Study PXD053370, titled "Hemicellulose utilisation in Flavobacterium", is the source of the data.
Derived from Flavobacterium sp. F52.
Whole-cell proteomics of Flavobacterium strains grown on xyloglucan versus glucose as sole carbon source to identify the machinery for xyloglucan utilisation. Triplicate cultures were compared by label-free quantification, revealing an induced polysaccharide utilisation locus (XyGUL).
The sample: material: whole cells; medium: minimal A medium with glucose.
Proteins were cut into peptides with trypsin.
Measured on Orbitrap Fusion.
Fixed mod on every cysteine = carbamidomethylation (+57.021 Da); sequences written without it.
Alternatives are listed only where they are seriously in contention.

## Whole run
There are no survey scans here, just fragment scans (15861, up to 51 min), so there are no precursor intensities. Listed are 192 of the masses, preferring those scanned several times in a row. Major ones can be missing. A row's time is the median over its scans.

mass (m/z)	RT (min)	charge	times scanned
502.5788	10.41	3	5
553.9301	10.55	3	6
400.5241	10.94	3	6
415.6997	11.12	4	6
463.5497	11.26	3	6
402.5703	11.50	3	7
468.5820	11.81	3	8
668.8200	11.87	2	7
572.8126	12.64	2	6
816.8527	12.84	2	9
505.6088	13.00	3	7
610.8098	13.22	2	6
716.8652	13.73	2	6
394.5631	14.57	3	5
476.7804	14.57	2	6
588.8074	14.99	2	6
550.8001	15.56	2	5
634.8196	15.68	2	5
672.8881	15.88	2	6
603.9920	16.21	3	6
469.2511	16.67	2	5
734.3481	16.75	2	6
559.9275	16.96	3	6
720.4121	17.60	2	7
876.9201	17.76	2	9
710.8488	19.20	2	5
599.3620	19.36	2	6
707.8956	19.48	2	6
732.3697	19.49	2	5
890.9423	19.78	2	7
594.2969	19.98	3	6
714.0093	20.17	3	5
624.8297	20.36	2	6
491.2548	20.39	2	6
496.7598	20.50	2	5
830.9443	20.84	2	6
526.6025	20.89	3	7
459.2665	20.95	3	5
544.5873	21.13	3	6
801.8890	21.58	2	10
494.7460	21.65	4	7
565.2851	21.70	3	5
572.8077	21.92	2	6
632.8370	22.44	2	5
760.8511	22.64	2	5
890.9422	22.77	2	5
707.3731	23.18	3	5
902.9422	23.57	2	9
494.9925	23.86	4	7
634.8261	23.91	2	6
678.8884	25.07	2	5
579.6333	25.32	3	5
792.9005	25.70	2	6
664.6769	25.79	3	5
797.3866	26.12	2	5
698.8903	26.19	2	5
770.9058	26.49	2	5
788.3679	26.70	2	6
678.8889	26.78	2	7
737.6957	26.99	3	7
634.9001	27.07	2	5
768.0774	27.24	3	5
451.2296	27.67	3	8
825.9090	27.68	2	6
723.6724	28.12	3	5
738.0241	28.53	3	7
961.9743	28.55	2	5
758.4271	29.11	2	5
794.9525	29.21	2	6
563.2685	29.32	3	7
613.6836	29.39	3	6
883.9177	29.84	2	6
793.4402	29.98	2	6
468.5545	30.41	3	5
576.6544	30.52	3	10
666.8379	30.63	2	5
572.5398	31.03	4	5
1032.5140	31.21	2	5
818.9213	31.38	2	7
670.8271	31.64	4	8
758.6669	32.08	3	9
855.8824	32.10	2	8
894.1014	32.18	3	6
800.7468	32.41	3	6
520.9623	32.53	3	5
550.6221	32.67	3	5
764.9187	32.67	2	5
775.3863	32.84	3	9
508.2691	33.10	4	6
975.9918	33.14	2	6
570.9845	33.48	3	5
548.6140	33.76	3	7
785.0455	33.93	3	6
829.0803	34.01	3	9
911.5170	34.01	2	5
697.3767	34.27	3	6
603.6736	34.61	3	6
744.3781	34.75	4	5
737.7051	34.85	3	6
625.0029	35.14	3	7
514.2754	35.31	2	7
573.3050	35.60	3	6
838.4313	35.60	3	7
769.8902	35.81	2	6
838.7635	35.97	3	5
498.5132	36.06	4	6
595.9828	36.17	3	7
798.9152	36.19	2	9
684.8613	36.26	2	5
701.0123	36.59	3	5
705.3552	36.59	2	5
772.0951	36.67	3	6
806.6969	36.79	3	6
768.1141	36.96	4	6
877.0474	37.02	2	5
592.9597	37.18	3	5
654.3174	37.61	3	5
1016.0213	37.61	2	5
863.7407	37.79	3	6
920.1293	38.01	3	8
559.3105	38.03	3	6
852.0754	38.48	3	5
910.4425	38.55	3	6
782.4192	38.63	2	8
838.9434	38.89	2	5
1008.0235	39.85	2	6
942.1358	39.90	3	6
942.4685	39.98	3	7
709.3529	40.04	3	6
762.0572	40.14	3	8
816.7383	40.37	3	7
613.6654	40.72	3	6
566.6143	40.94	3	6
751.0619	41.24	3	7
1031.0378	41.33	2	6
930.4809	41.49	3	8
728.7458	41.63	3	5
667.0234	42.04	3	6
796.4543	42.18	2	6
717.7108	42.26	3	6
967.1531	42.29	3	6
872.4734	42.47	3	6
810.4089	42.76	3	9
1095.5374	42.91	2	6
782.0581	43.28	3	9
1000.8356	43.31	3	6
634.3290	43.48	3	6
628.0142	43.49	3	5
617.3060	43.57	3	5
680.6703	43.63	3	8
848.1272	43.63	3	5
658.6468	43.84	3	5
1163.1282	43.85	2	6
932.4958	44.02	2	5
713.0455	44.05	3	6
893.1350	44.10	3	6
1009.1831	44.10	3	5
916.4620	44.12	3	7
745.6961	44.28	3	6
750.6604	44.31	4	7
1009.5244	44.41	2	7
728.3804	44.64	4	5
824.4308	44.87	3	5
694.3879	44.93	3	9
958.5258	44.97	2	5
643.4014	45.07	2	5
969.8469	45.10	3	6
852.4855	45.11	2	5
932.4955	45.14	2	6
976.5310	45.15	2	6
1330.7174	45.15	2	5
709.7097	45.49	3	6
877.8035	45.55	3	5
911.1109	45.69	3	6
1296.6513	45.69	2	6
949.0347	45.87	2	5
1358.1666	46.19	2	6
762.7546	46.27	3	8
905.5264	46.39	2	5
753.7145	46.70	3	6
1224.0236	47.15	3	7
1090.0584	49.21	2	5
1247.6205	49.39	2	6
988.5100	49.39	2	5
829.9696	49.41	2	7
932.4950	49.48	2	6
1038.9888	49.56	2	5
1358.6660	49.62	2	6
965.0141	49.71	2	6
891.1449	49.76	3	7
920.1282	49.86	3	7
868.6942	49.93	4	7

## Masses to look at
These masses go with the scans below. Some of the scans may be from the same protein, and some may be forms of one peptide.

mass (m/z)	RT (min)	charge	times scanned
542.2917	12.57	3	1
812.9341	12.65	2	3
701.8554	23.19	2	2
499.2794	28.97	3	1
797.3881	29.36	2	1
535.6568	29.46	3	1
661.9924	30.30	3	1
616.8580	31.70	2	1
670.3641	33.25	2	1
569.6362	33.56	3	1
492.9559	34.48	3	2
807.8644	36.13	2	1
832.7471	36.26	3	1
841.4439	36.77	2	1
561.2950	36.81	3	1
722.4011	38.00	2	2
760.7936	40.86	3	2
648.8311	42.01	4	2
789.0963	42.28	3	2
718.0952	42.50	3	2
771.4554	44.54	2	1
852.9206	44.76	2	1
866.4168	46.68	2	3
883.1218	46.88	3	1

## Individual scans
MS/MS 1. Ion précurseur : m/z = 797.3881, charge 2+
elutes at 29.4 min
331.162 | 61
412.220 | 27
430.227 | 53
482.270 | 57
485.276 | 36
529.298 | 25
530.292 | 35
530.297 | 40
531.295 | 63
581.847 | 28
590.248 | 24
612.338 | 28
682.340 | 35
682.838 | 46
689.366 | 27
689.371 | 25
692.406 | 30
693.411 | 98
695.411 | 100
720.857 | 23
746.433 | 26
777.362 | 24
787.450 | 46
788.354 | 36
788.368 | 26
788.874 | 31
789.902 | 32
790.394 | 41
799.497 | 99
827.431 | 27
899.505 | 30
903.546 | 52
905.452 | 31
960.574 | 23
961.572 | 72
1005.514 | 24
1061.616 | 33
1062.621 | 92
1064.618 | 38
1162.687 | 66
ID: TEMEVVKELASDDK [90%]
Annotation: y7 (777.362), y8 (905.452), y12++ (682.340), b5 (590.248), parent-H2O++ (788.368), parent-NH3++ (788.874), y12++ 13C (682.838)

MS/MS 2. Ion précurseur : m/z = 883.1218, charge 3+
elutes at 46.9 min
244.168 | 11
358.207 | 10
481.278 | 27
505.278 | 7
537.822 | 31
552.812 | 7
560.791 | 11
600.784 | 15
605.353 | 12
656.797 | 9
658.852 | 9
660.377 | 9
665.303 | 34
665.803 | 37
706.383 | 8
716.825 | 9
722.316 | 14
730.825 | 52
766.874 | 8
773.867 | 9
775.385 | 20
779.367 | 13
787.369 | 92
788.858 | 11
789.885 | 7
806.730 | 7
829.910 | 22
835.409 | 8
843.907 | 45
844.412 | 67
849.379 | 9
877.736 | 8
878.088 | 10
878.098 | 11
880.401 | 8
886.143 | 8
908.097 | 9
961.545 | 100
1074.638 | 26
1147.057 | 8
ID: NTYQHGGISLEEMIIPFLVFNPK [90%]
Annotation: y2 (244.168), y3 (358.207), y4 (505.278), y8 (961.545), y8++ (481.278), y9 (1074.638), y9++ (537.822), b11++ (600.784), b12++ (665.303), b13++ (730.825), b14++ (787.369), b15++ (843.907), b12-NH3++ (656.797), b13-NH3++ (722.316), b15-NH3++ (835.409), b12++ 13C (665.803), b15++ 13C (844.412)

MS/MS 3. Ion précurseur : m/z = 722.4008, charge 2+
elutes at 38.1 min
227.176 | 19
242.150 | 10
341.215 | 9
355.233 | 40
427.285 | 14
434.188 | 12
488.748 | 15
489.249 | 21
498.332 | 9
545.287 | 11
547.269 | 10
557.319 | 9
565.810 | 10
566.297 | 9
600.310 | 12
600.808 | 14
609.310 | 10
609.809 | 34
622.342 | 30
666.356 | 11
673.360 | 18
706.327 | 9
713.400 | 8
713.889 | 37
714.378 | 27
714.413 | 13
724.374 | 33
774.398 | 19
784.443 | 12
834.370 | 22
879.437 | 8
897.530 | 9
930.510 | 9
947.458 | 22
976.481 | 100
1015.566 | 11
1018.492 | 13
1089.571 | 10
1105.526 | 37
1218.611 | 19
ID: SILDKINLIGDDK [99%]
Annotation: y4 (434.188), y5 (547.269), y7 (774.398), y9 (1015.566), y10++ (565.810), y11++ (622.342), b5 (557.319), b7 (784.443), b8 (897.530), parent-H2O++ (713.400), parent-NH3++ (713.889), int INL (341.215)

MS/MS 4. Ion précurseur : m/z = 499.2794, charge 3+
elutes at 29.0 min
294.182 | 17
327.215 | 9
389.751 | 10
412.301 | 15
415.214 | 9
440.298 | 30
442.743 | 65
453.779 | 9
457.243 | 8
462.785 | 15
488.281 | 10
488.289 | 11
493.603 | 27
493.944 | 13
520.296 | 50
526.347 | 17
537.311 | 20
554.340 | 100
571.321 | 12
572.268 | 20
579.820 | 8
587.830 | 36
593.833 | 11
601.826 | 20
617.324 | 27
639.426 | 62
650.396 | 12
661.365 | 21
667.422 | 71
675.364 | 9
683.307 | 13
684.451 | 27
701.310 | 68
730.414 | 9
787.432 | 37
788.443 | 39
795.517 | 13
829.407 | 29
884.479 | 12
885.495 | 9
ID: RLGLNIKEDYFK [99%]
Annotation: y2 (294.182), y3 (457.243), y4 (572.268), y5 (701.310), y6 (829.407), y6++ (415.214), b3 (327.215), b4 (440.298), b5 (554.340), b6 (667.422), b7 (795.517), b8++ (462.785), b9++ (520.296), b10++ (601.826), b11++ (675.364), y5-H2O (683.307), y11-H2O++ (661.365), b5-NH3 (537.311), b6-NH3 (650.396), b7-NH3++ (389.751), b8-H2O++ (453.779), a4 (412.301), a5 (526.347), a6 (639.426), parent-NH3+++ (493.603)
Likely also present: IPGIEEAIR (2+, m/z 499.28): y4 (488.281), y5 (617.324), y7 (787.432), y8 (884.479)

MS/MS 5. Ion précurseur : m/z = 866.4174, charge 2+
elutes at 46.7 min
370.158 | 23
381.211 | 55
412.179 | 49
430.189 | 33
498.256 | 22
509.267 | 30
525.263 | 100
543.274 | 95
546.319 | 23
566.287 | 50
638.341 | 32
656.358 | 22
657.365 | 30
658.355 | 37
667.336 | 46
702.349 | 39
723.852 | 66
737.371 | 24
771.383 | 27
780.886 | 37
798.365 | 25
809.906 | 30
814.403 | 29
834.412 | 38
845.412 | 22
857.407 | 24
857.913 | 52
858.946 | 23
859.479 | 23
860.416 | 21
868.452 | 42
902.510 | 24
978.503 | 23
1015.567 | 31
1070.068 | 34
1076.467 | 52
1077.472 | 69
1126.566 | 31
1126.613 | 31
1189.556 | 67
ID: unassigned

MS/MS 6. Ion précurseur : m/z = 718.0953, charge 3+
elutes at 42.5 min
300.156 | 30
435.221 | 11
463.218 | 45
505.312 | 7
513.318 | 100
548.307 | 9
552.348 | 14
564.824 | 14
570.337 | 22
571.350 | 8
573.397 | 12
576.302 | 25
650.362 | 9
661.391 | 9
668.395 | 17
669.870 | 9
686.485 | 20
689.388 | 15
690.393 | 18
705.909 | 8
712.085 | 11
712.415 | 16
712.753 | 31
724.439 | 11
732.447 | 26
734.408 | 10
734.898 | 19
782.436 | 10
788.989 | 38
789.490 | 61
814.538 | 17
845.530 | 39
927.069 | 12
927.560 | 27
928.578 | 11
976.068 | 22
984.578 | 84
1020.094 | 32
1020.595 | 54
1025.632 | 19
ID: IADYLIKPVNPNQILLSLK [99%]
Annotation: y5 (573.397), y6 (686.485), y7 (814.538), y8 (928.578), y9 (1025.632), y9++ (513.318), y10++ (570.337), y12++ (668.395), y13++ (732.447), y14++ (788.989), y15++ (845.530), y16++ (927.069), y17++ (984.578), y18++ (1020.094), b3 (300.156), b4 (463.218), b5 (576.302), b6 (689.388), b12++ (669.870), y17-NH3++ (976.068), a4 (435.221), a5 (548.307), a6 (661.391), parent-H2O+++ (712.085), parent-NH3+++ (712.415), parent-NH3+++ 13C (712.753), y14++ 13C (789.490), y18++ 13C (1020.595)

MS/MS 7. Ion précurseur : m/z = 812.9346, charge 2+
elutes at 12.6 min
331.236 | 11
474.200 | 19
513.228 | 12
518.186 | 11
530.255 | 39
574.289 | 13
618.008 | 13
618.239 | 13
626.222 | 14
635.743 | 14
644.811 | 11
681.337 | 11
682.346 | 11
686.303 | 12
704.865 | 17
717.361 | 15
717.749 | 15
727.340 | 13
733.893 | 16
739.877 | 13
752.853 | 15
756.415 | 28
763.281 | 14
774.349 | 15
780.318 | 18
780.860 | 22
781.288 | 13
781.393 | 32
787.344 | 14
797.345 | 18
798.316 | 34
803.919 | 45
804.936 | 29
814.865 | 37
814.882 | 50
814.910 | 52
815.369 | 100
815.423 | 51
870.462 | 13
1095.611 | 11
ID: GTKENPKNPNDVLAK [90%]
Annotation: y3 (331.236), y7 (756.415), y8 (870.462), y10 (1095.611), y13++ (733.893), b5 (530.255), b14++ (739.877), b5-NH3 (513.228), parent-H2O++ (803.919)

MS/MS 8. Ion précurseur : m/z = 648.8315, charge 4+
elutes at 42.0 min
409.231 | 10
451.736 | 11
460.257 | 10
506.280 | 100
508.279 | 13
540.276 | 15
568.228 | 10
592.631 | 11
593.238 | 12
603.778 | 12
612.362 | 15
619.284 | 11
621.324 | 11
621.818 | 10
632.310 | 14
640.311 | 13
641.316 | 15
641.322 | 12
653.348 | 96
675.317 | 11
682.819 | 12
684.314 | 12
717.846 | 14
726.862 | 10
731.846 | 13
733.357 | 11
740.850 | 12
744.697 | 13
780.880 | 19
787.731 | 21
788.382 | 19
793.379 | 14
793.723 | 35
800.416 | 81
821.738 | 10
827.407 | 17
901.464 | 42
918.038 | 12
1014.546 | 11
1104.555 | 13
ID: ITENTENGKYESLVLTFFPHPR [90%]
Annotation: y3 (409.231), y4 (506.280), y5 (653.348), y6 (800.416), y7 (901.464), y8 (1014.546), b14-H2O++ (780.880)

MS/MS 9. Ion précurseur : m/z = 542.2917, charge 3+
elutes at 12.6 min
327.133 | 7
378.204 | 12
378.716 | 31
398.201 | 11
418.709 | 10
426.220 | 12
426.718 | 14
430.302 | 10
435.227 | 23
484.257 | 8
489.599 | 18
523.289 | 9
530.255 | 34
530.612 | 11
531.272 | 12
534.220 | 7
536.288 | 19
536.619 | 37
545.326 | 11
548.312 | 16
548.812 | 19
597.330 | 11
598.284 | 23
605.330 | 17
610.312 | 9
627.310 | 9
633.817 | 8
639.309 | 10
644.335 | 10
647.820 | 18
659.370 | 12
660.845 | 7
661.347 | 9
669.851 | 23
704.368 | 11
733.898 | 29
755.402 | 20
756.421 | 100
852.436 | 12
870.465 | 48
Same neutral mass as scan 7, in a different charge state and at about the same time. Recurring here: scan 7's b5, y7, y8 and y13++.
ID: GTKENPKNPNDVLAK [99%]
Annotation: y4 (430.302), y5 (545.326), y6 (659.370), y7 (756.421), y7++ (378.716), y8 (870.465), y10++ (548.312), y11++ (605.330), y12++ (669.851), y13++ (733.898), y13+++ (489.599), b5 (530.255), b6 (627.310), b7 (755.402), b7++ (378.204), b8++ (435.227), b11++ (598.284), b12++ (647.820), b13++ (704.368), y12-H2O++ (660.845), b4-H2O (398.201), b8-H2O++ (426.220), b12-NH3++ (639.309), parent-H2O+++ (536.288), parent-NH3+++ (536.619), y10++ 13C (548.812), y12-H2O++ 13C (661.347)

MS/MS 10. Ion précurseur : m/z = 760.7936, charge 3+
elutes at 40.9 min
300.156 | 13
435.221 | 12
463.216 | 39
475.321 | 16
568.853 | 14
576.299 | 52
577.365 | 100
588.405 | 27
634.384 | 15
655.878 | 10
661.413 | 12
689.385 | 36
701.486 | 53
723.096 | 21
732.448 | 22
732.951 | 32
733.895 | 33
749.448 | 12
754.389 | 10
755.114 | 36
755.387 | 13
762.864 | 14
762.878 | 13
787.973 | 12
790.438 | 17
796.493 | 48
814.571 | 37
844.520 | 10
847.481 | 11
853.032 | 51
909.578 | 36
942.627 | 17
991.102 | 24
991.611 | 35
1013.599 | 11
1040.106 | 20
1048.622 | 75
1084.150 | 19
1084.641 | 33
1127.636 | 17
Against scan 6, this peptide measures about 128.09 Da heavier. The peaks in common include that scan's b3, b4, b5 and b6. Moved by the same mass, divided by the ion's charge: that scan's y5 to 701.486 (y6 here), y6 to 814.571 (y7 here), y7 to 942.627 (y8 here), y9++ to 577.365 (y10++ here), y10++ to 634.384 (y11++ here).
ID: IADYLIKPVNPNQILLSLKK [99%]
Annotation: y4 (475.321), y5 (588.405), y6 (701.486), y7 (814.571), y8 (942.627), y10++ (577.365), y11++ (634.384), y13++ (732.448), y14++ (796.493), y15++ (853.032), y16++ (909.578), y17++ (991.102), y18++ (1048.622), y19++ (1084.150), y19+++ (723.096), b3 (300.156), b4 (463.216), b5 (576.299), b6 (689.385), b9 (1013.599), b10 (1127.636), b13++ (733.895), b14++ (790.438), y10-NH3++ (568.853), y14-NH3++ (787.973), y15-NH3++ (844.520), y18-NH3++ (1040.106), a4 (435.221), parent-NH3+++ (755.114), y13++ 13C (732.951), y17++ 13C (991.611)

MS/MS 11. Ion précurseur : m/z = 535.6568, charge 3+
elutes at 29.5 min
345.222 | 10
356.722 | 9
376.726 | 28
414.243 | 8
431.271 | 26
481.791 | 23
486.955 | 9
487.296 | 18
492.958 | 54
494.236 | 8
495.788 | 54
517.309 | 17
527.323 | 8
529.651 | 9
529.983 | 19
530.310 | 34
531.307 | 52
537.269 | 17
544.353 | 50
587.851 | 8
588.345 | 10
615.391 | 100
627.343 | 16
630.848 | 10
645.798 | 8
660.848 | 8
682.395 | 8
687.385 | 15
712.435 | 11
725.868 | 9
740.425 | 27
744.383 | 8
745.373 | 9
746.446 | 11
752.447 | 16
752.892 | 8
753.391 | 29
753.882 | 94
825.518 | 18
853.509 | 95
ID: LIDREILHALAGRK [99%]
Annotation: y4 (431.271), y5 (544.353), y6 (615.391), y7 (752.447), y7++ (376.726), y13++ (746.446), b5 (627.343), b6 (740.425), b7 (853.509), b8++ (495.788), b9++ (531.307), b10++ (587.851), y4-NH3 (414.243), y5-NH3 (527.323), a6 (712.435), a7 (825.518), parent-H2O+++ (529.651), parent-NH3+++ (529.983)

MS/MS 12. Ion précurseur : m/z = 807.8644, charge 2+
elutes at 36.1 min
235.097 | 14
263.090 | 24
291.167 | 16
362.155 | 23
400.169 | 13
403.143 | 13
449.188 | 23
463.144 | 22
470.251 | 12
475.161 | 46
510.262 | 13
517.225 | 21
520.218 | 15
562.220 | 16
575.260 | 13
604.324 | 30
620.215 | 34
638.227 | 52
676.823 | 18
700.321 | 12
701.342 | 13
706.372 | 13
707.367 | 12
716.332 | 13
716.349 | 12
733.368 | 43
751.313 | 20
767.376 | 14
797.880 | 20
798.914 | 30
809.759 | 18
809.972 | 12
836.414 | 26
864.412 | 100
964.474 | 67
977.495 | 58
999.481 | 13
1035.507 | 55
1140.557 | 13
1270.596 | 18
ID: SEEEYIMEEAIGSK [65%]; alternatively SEEEYLMEEAIGSK [20%]
These differ only by I and L, which have the same mass.
Annotation under the best match: y3 (291.167), y6 (604.324), y7 (733.368), y8 (864.412), y9 (977.495), y10 (1140.557), b4 (475.161), b5 (638.227), b6 (751.313), y7-NH3 (716.349), b5-H2O (620.215)

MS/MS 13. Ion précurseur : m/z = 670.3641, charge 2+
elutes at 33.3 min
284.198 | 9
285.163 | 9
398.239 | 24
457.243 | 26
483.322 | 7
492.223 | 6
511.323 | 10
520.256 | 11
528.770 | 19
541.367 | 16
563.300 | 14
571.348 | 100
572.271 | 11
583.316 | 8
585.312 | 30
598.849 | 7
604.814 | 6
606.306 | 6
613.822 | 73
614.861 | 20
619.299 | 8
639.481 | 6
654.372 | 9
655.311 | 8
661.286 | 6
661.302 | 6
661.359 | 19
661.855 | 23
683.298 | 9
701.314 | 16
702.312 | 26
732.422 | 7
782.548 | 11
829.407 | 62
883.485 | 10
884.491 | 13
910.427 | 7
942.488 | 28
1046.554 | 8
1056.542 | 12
Compared with scan 4, the neutral mass is about 156.10 Da lighter. Recurring here: that scan's y3, y4, y5 and y6. Shifted by that mass: that scan's b4 to 284.198 (b3 here), b5 to 398.239 (b4 here), b6 to 511.323 (b5 here).
ID: LGLNIKEDYFK [99%]
Annotation: y3 (457.243), y4 (572.271), y5 (701.314), y6 (829.407), y7 (942.488), y8 (1056.542), y8++ (528.770), y9++ (585.312), y10++ (613.822), b3 (284.198), b4 (398.239), b5 (511.323), b8 (883.485), b9 (1046.554), y5-H2O (683.298), y8-NH3++ (520.256), y10-H2O++ (604.814), parent-H2O++ (661.359), parent-NH3++ (661.855)

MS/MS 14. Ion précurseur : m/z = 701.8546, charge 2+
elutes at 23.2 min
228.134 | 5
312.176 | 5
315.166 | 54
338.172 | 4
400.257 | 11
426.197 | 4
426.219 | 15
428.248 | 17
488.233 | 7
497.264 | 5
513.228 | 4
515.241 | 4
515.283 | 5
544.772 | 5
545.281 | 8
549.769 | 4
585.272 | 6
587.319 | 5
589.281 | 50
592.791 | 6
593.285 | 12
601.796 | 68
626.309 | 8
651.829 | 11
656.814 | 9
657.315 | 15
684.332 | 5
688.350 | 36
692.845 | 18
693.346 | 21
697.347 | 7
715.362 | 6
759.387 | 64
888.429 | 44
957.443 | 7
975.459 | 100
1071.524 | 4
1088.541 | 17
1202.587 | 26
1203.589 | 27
ID: TVNLSEAVYNHR [99%]
Annotation: y2 (312.176), y3 (426.219), y4 (589.281), y5 (688.350), y6 (759.387), y7 (888.429), y8 (975.459), y8++ (488.233), y9 (1088.541), y9++ (544.772), y10 (1202.587), y10++ (601.796), b3 (315.166), b4 (428.248), b5 (515.283), b7 (715.362), y8-H2O (957.443), y9-NH3 (1071.524), y10-H2O++ (592.791), y10-NH3++ (593.285), b6-H2O (626.309), b7-H2O (697.347), a4 (400.257), parent-H2O++ (692.845), parent-NH3++ (693.346), int NL (228.134), y10 13C (1203.589)

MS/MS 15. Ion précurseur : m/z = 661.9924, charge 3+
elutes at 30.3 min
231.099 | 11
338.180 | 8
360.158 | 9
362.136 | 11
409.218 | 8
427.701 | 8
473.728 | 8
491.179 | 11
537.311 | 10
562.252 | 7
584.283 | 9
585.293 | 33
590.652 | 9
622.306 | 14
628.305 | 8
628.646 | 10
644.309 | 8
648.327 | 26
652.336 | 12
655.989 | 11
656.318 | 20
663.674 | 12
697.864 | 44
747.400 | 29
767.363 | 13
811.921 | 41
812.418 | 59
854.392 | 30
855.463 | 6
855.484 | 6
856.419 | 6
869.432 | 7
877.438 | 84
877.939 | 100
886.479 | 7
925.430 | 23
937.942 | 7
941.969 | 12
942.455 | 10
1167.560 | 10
ID: TEMEVVKELASDDKAYR [99%]
Annotation: y2 (338.180), y3 (409.218), y4 (537.311), y5 (652.336), y6 (767.363), y7 (854.392), y7++ (427.701), y8 (925.430), y10 (1167.560), y10++ (584.283), y11++ (648.327), y12++ (697.864), y13++ (747.400), y14++ (811.921), y15++ (877.438), y15+++ (585.293), y16++ (941.969), y16+++ (628.305), b2 (231.099), b3 (362.136), b4 (491.179), b8++ (473.728), parent-H2O+++ (655.989), parent-NH3+++ (656.318), int MEV (360.158), y14++ 13C (812.418), y15++ 13C (877.939)

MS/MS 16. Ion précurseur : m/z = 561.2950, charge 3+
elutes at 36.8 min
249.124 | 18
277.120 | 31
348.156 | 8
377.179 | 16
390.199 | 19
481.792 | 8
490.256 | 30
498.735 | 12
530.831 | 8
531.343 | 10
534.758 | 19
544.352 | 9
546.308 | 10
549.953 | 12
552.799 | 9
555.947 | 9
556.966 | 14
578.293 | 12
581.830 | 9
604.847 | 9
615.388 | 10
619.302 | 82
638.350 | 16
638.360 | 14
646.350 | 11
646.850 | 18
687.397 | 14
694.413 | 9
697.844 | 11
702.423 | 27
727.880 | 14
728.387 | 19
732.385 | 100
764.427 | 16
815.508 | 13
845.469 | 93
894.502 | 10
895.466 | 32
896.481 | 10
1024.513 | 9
ID: NLYEAEFLSAQLKR [45%]; alternatively NLYEAEFLSAQIKR [45%]
These differ only by I and L, which have the same mass.
Annotation under the best match: y4 (544.352), y5 (615.388), y6 (702.423), y7 (815.508), y8++ (481.792), y9++ (546.308), y10++ (581.830), y11++ (646.350), y12++ (727.880), y12++ 13C (728.387)

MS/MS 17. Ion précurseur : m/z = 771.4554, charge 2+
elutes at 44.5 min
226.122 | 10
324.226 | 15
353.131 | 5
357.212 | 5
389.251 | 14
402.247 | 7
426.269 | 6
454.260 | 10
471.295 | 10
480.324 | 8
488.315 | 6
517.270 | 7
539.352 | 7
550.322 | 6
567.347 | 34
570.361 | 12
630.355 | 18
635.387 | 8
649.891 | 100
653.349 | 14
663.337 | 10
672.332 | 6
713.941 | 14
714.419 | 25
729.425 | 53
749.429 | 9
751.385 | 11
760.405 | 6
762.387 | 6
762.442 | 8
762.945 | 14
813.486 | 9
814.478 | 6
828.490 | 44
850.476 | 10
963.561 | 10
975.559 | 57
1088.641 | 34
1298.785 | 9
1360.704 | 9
ID: DKPILFVVIDNLR [99%]
Annotation: y3 (402.247), y4 (517.270), y5 (630.355), y6 (729.425), y7 (828.490), y8 (975.559), y9 (1088.641), y11 (1298.785), y11++ (649.891), y12++ (713.941), b4 (454.260), b5 (567.347), b6 (714.419), b7 (813.486), b2-H2O (226.122), b5-NH3 (550.322), a4 (426.269), a5 (539.352), parent-H2O++ (762.442), parent-NH3++ (762.945), int PIL (324.226), int PILF (471.295), int PILFV (570.361)

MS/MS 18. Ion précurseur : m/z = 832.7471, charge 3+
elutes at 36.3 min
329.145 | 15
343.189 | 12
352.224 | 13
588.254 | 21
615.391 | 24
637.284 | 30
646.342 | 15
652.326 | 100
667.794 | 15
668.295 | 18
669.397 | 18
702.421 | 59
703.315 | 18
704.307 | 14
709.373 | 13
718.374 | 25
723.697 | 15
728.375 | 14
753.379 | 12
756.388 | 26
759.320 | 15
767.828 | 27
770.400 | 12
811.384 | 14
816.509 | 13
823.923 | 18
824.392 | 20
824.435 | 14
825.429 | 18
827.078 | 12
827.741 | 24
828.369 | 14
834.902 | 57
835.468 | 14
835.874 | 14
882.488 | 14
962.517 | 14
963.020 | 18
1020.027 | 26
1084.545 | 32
ID: NDVEDGGKNLYEAEFLSAQLKR [45%]; alternatively NDVEDGGKNLYEAEFLSAQIKR [45%]
These differ only by I and L, which have the same mass.
Annotation under the best match: y5 (615.391), y6 (702.421), y11++ (646.342), y17++ (962.517), y18++ (1020.027), y19++ (1084.545), y20+++ (756.388), b3 (329.145), b12++ (667.794), b13++ (703.315), b14++ (767.828), b14-NH3++ (759.320), parent-NH3+++ (827.078), b12++ 13C (668.295), y17++ 13C (963.020)

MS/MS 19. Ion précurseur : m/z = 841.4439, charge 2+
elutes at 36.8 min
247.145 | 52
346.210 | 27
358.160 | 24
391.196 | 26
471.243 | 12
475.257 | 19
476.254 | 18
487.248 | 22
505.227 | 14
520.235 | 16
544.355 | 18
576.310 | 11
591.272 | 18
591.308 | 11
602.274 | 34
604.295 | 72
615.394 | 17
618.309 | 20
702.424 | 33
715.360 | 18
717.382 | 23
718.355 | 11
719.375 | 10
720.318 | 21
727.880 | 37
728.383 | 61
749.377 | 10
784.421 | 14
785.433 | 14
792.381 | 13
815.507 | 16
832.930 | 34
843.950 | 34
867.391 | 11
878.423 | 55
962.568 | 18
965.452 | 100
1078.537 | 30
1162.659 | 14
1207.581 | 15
ID: NLYEAEFLSAQLKR [50%]; alternatively NLYEAEFLSAQIKR [50%]
These differ only by I and L, which have the same mass.
Annotation under the best match: y4 (544.355), y5 (615.394), y6 (702.424), y7 (815.507), y8 (962.568), y10 (1162.659), y12++ (727.880), y13++ (784.421), b3 (391.196), b4 (520.235), b5 (591.272), b6 (720.318), b7 (867.391), y12-NH3++ (719.375), parent-NH3++ (832.930), y12++ 13C (728.383)

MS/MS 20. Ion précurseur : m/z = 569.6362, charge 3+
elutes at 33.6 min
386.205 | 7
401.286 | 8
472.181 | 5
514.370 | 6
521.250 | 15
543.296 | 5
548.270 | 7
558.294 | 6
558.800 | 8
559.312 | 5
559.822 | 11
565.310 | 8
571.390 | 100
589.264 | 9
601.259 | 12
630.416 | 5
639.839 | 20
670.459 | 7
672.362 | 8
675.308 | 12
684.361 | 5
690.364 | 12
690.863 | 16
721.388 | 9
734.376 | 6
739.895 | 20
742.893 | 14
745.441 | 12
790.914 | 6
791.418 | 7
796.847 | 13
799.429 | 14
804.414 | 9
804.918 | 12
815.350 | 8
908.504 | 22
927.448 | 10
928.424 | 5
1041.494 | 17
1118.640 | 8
ID: VEVTCPIYDLEIKK [99%]
Annotation: y5 (630.416), y6 (745.441), y7 (908.504), y9 (1118.640), y9++ (559.822), y10++ (639.839), y11++ (690.364), y12++ (739.895), y13++ (804.414), b5 (589.264), y11++ 13C (690.863), y13++ 13C (804.918)

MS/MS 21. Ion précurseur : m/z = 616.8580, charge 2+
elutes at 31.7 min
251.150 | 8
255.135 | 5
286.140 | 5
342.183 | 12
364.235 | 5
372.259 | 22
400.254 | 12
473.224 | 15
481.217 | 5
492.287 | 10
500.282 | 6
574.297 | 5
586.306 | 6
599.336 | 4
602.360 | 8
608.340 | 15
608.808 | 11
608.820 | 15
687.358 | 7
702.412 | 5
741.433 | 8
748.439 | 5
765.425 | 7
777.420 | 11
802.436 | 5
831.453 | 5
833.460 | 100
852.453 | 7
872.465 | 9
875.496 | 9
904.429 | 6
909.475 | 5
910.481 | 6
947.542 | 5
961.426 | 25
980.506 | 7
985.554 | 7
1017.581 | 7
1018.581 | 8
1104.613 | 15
ID: KSAIPMIMITK [99%]
Annotation: y4 (492.287), y7 (833.460), y9 (1017.581), y10 (1104.613), b4 (400.254), b7 (741.433), b8 (872.465), b9 (985.554), a4 (372.259), parent-NH3++ (608.340), int IPM (342.183), int PMIM (473.224), int PMIMI (586.306), int PMIMIT (687.358), y9 13C (1018.581)

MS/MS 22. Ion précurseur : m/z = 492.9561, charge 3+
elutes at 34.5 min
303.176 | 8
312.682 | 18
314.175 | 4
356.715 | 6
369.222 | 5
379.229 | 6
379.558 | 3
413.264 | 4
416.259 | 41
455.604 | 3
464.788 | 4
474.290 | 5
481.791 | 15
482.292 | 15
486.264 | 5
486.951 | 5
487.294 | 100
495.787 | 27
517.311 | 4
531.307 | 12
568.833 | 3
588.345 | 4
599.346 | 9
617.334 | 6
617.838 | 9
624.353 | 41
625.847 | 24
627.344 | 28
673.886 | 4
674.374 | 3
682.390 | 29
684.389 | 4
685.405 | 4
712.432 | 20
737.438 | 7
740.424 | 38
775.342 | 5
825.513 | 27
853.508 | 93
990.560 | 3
Relative to scan 11, the neutral mass is about 128.10 Da lighter. Shared peaks include that scan's b5, b6, b7, b8++ and b9++. Moved by the same mass, divided by the ion's charge: that scan's y4 to 303.176 (y3 here), y5 to 416.259 (y4 here), y6 to 487.294 (y5 here), y7 to 624.353 (y6 here), y7++ to 312.682 (y6++ here).
ID: LIDREILHALAGR [99%]
Annotation: y3 (303.176), y4 (416.259), y5 (487.294), y6 (624.353), y6++ (312.682), y7 (737.438), y7++ (369.222), y10+++ (379.229), y11++ (625.847), y12++ (682.390), b5 (627.344), b5++ (314.175), b6 (740.424), b7 (853.508), b8 (990.560), b8++ (495.787), b9++ (531.307), y11-NH3++ (617.334), a5 (599.346), a6 (712.432), a7 (825.513), parent-H2O+++ (486.951)

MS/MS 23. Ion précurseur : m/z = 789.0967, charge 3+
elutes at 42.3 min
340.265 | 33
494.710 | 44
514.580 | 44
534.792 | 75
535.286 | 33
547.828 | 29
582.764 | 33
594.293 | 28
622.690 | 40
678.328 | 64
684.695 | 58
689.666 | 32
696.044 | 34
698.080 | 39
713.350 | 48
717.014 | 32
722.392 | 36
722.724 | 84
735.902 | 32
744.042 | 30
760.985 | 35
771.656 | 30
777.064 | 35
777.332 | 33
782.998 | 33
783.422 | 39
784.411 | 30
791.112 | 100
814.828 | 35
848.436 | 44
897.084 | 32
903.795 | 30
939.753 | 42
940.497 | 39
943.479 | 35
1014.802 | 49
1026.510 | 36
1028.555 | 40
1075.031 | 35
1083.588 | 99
ID: SILDKINLIGDDKGGLYLFDR [90%]
Annotation: y5 (713.350), y8 (940.497), y9++ (534.792), y12++ (678.328), y15++ (848.436), y18+++ (684.695), parent-NH3+++ (783.422)

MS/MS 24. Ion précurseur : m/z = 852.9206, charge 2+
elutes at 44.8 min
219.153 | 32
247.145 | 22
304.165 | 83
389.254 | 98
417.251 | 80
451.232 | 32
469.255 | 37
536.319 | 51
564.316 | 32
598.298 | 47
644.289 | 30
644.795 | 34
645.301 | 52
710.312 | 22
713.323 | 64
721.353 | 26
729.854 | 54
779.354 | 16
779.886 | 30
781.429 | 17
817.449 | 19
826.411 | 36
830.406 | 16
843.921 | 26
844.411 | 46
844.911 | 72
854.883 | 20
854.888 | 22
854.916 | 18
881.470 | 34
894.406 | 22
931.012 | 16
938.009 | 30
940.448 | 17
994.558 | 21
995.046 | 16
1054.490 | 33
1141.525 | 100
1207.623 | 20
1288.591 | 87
ID: FVGIFSNNLDEFFR [99%]
Annotation: y3 (469.255), y4 (598.298), y5 (713.323), y6 (826.411), y7 (940.448), y8 (1054.490), y9 (1141.525), y10 (1288.591), y10++ (644.795), y12++ (729.854), b2 (247.145), b3 (304.165), b4 (417.251), b5 (564.316), a4 (389.254), a5 (536.319), parent-H2O++ (843.921), parent-NH3++ (844.411), y10++ 13C (645.301), parent-NH3++ 13C (844.911)

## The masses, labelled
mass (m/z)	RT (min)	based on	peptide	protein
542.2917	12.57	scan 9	GTKENPKNPNDVLAK	-
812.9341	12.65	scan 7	GTKENPKNPNDVLAK	-
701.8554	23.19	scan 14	TVNLSEAVYNHR	Peptidase, membrane zinc metallopeptidase (A0A444W041)
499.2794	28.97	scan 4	RLGLNIKEDYFK	Transcriptional regulatory protein SrrA (A0AAC9GJR4)
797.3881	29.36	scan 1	TEMEVVKELASDDK	Transcriptional regulatory protein SrrA (A0AAC9GJR4)
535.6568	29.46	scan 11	LIDREILHALAGRK	ppk
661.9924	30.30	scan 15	TEMEVVKELASDDKAYR	Transcriptional regulatory protein SrrA (A0AAC9GJR4)
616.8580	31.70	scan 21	KSAIPMIMITK	Transcriptional regulatory protein SrrA (A0AAC9GJR4)
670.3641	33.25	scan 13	LGLNIKEDYFK	Transcriptional regulatory protein SrrA (A0AAC9GJR4)
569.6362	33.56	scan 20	VEVTCPIYDLEIKK	ppk
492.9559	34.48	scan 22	LIDREILHALAGR	ppk
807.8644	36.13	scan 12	SEEEYIMEEAIGSK (I or L uncertain)	Transcriptional regulatory protein SrrA (A0AAC9GJR4)
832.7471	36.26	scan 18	NDVEDGGKNLYEAEFLSAQLKR (I or L uncertain)	Transcriptional regulatory protein SrrA (A0AAC9GJR4)
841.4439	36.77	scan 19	NLYEAEFLSAQLKR (I or L uncertain)	Transcriptional regulatory protein SrrA (A0AAC9GJR4)
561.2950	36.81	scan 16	NLYEAEFLSAQLKR (I or L uncertain)	Transcriptional regulatory protein SrrA (A0AAC9GJR4)
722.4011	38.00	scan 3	SILDKINLIGDDK	Ferritin (A0A1G5C9Q7)
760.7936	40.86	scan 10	IADYLIKPVNPNQILLSLKK	Transcriptional regulatory protein SrrA (A0AAC9GJR4)
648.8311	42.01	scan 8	ITENTENGKYESLVLTFFPHPR	-
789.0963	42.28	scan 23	SILDKINLIGDDKGGLYLFDR	Ferritin (A0A1G5C9Q7)
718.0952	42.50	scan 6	IADYLIKPVNPNQILLSLK	Transcriptional regulatory protein SrrA (A0AAC9GJR4)
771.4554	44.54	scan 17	DKPILFVVIDNLR	Transcriptional regulatory protein SrrA (A0AAC9GJR4)
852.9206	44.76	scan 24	FVGIFSNNLDEFFR	ppk
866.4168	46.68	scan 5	not assigned	-
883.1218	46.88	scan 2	NTYQHGGISLEEMIIPFLVFNPK	Transcriptional regulatory protein SrrA (A0AAC9GJR4)

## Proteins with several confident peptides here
- Scans 1, 2, 4, 6, 10, 12, 13, 15, 16, 17, 18, 19 and 21: 12 peptides of Transcriptional regulatory protein SrrA (srrA_1, A0AAC9GJR4, Flavobacterium anhuiense). These scans cover residues 73-117, 228-240, 297-329, 367-383 and 495-517 of its 517 residues.
- Scans 3 and 23: 2 peptides of Ferritin (ftnA_1, A0A1G5C9Q7, Flavobacterium anhuiense). These scans cover residues 136-156 of its 172 residues.
- Scans 11, 20, 22 and 24: 4 peptides of Polyphosphate kinase (ppk, A0A444VX40, Flavobacterium anhuiense). These scans cover residues 37-50, 513-526 and 618-631 of its 692 residues.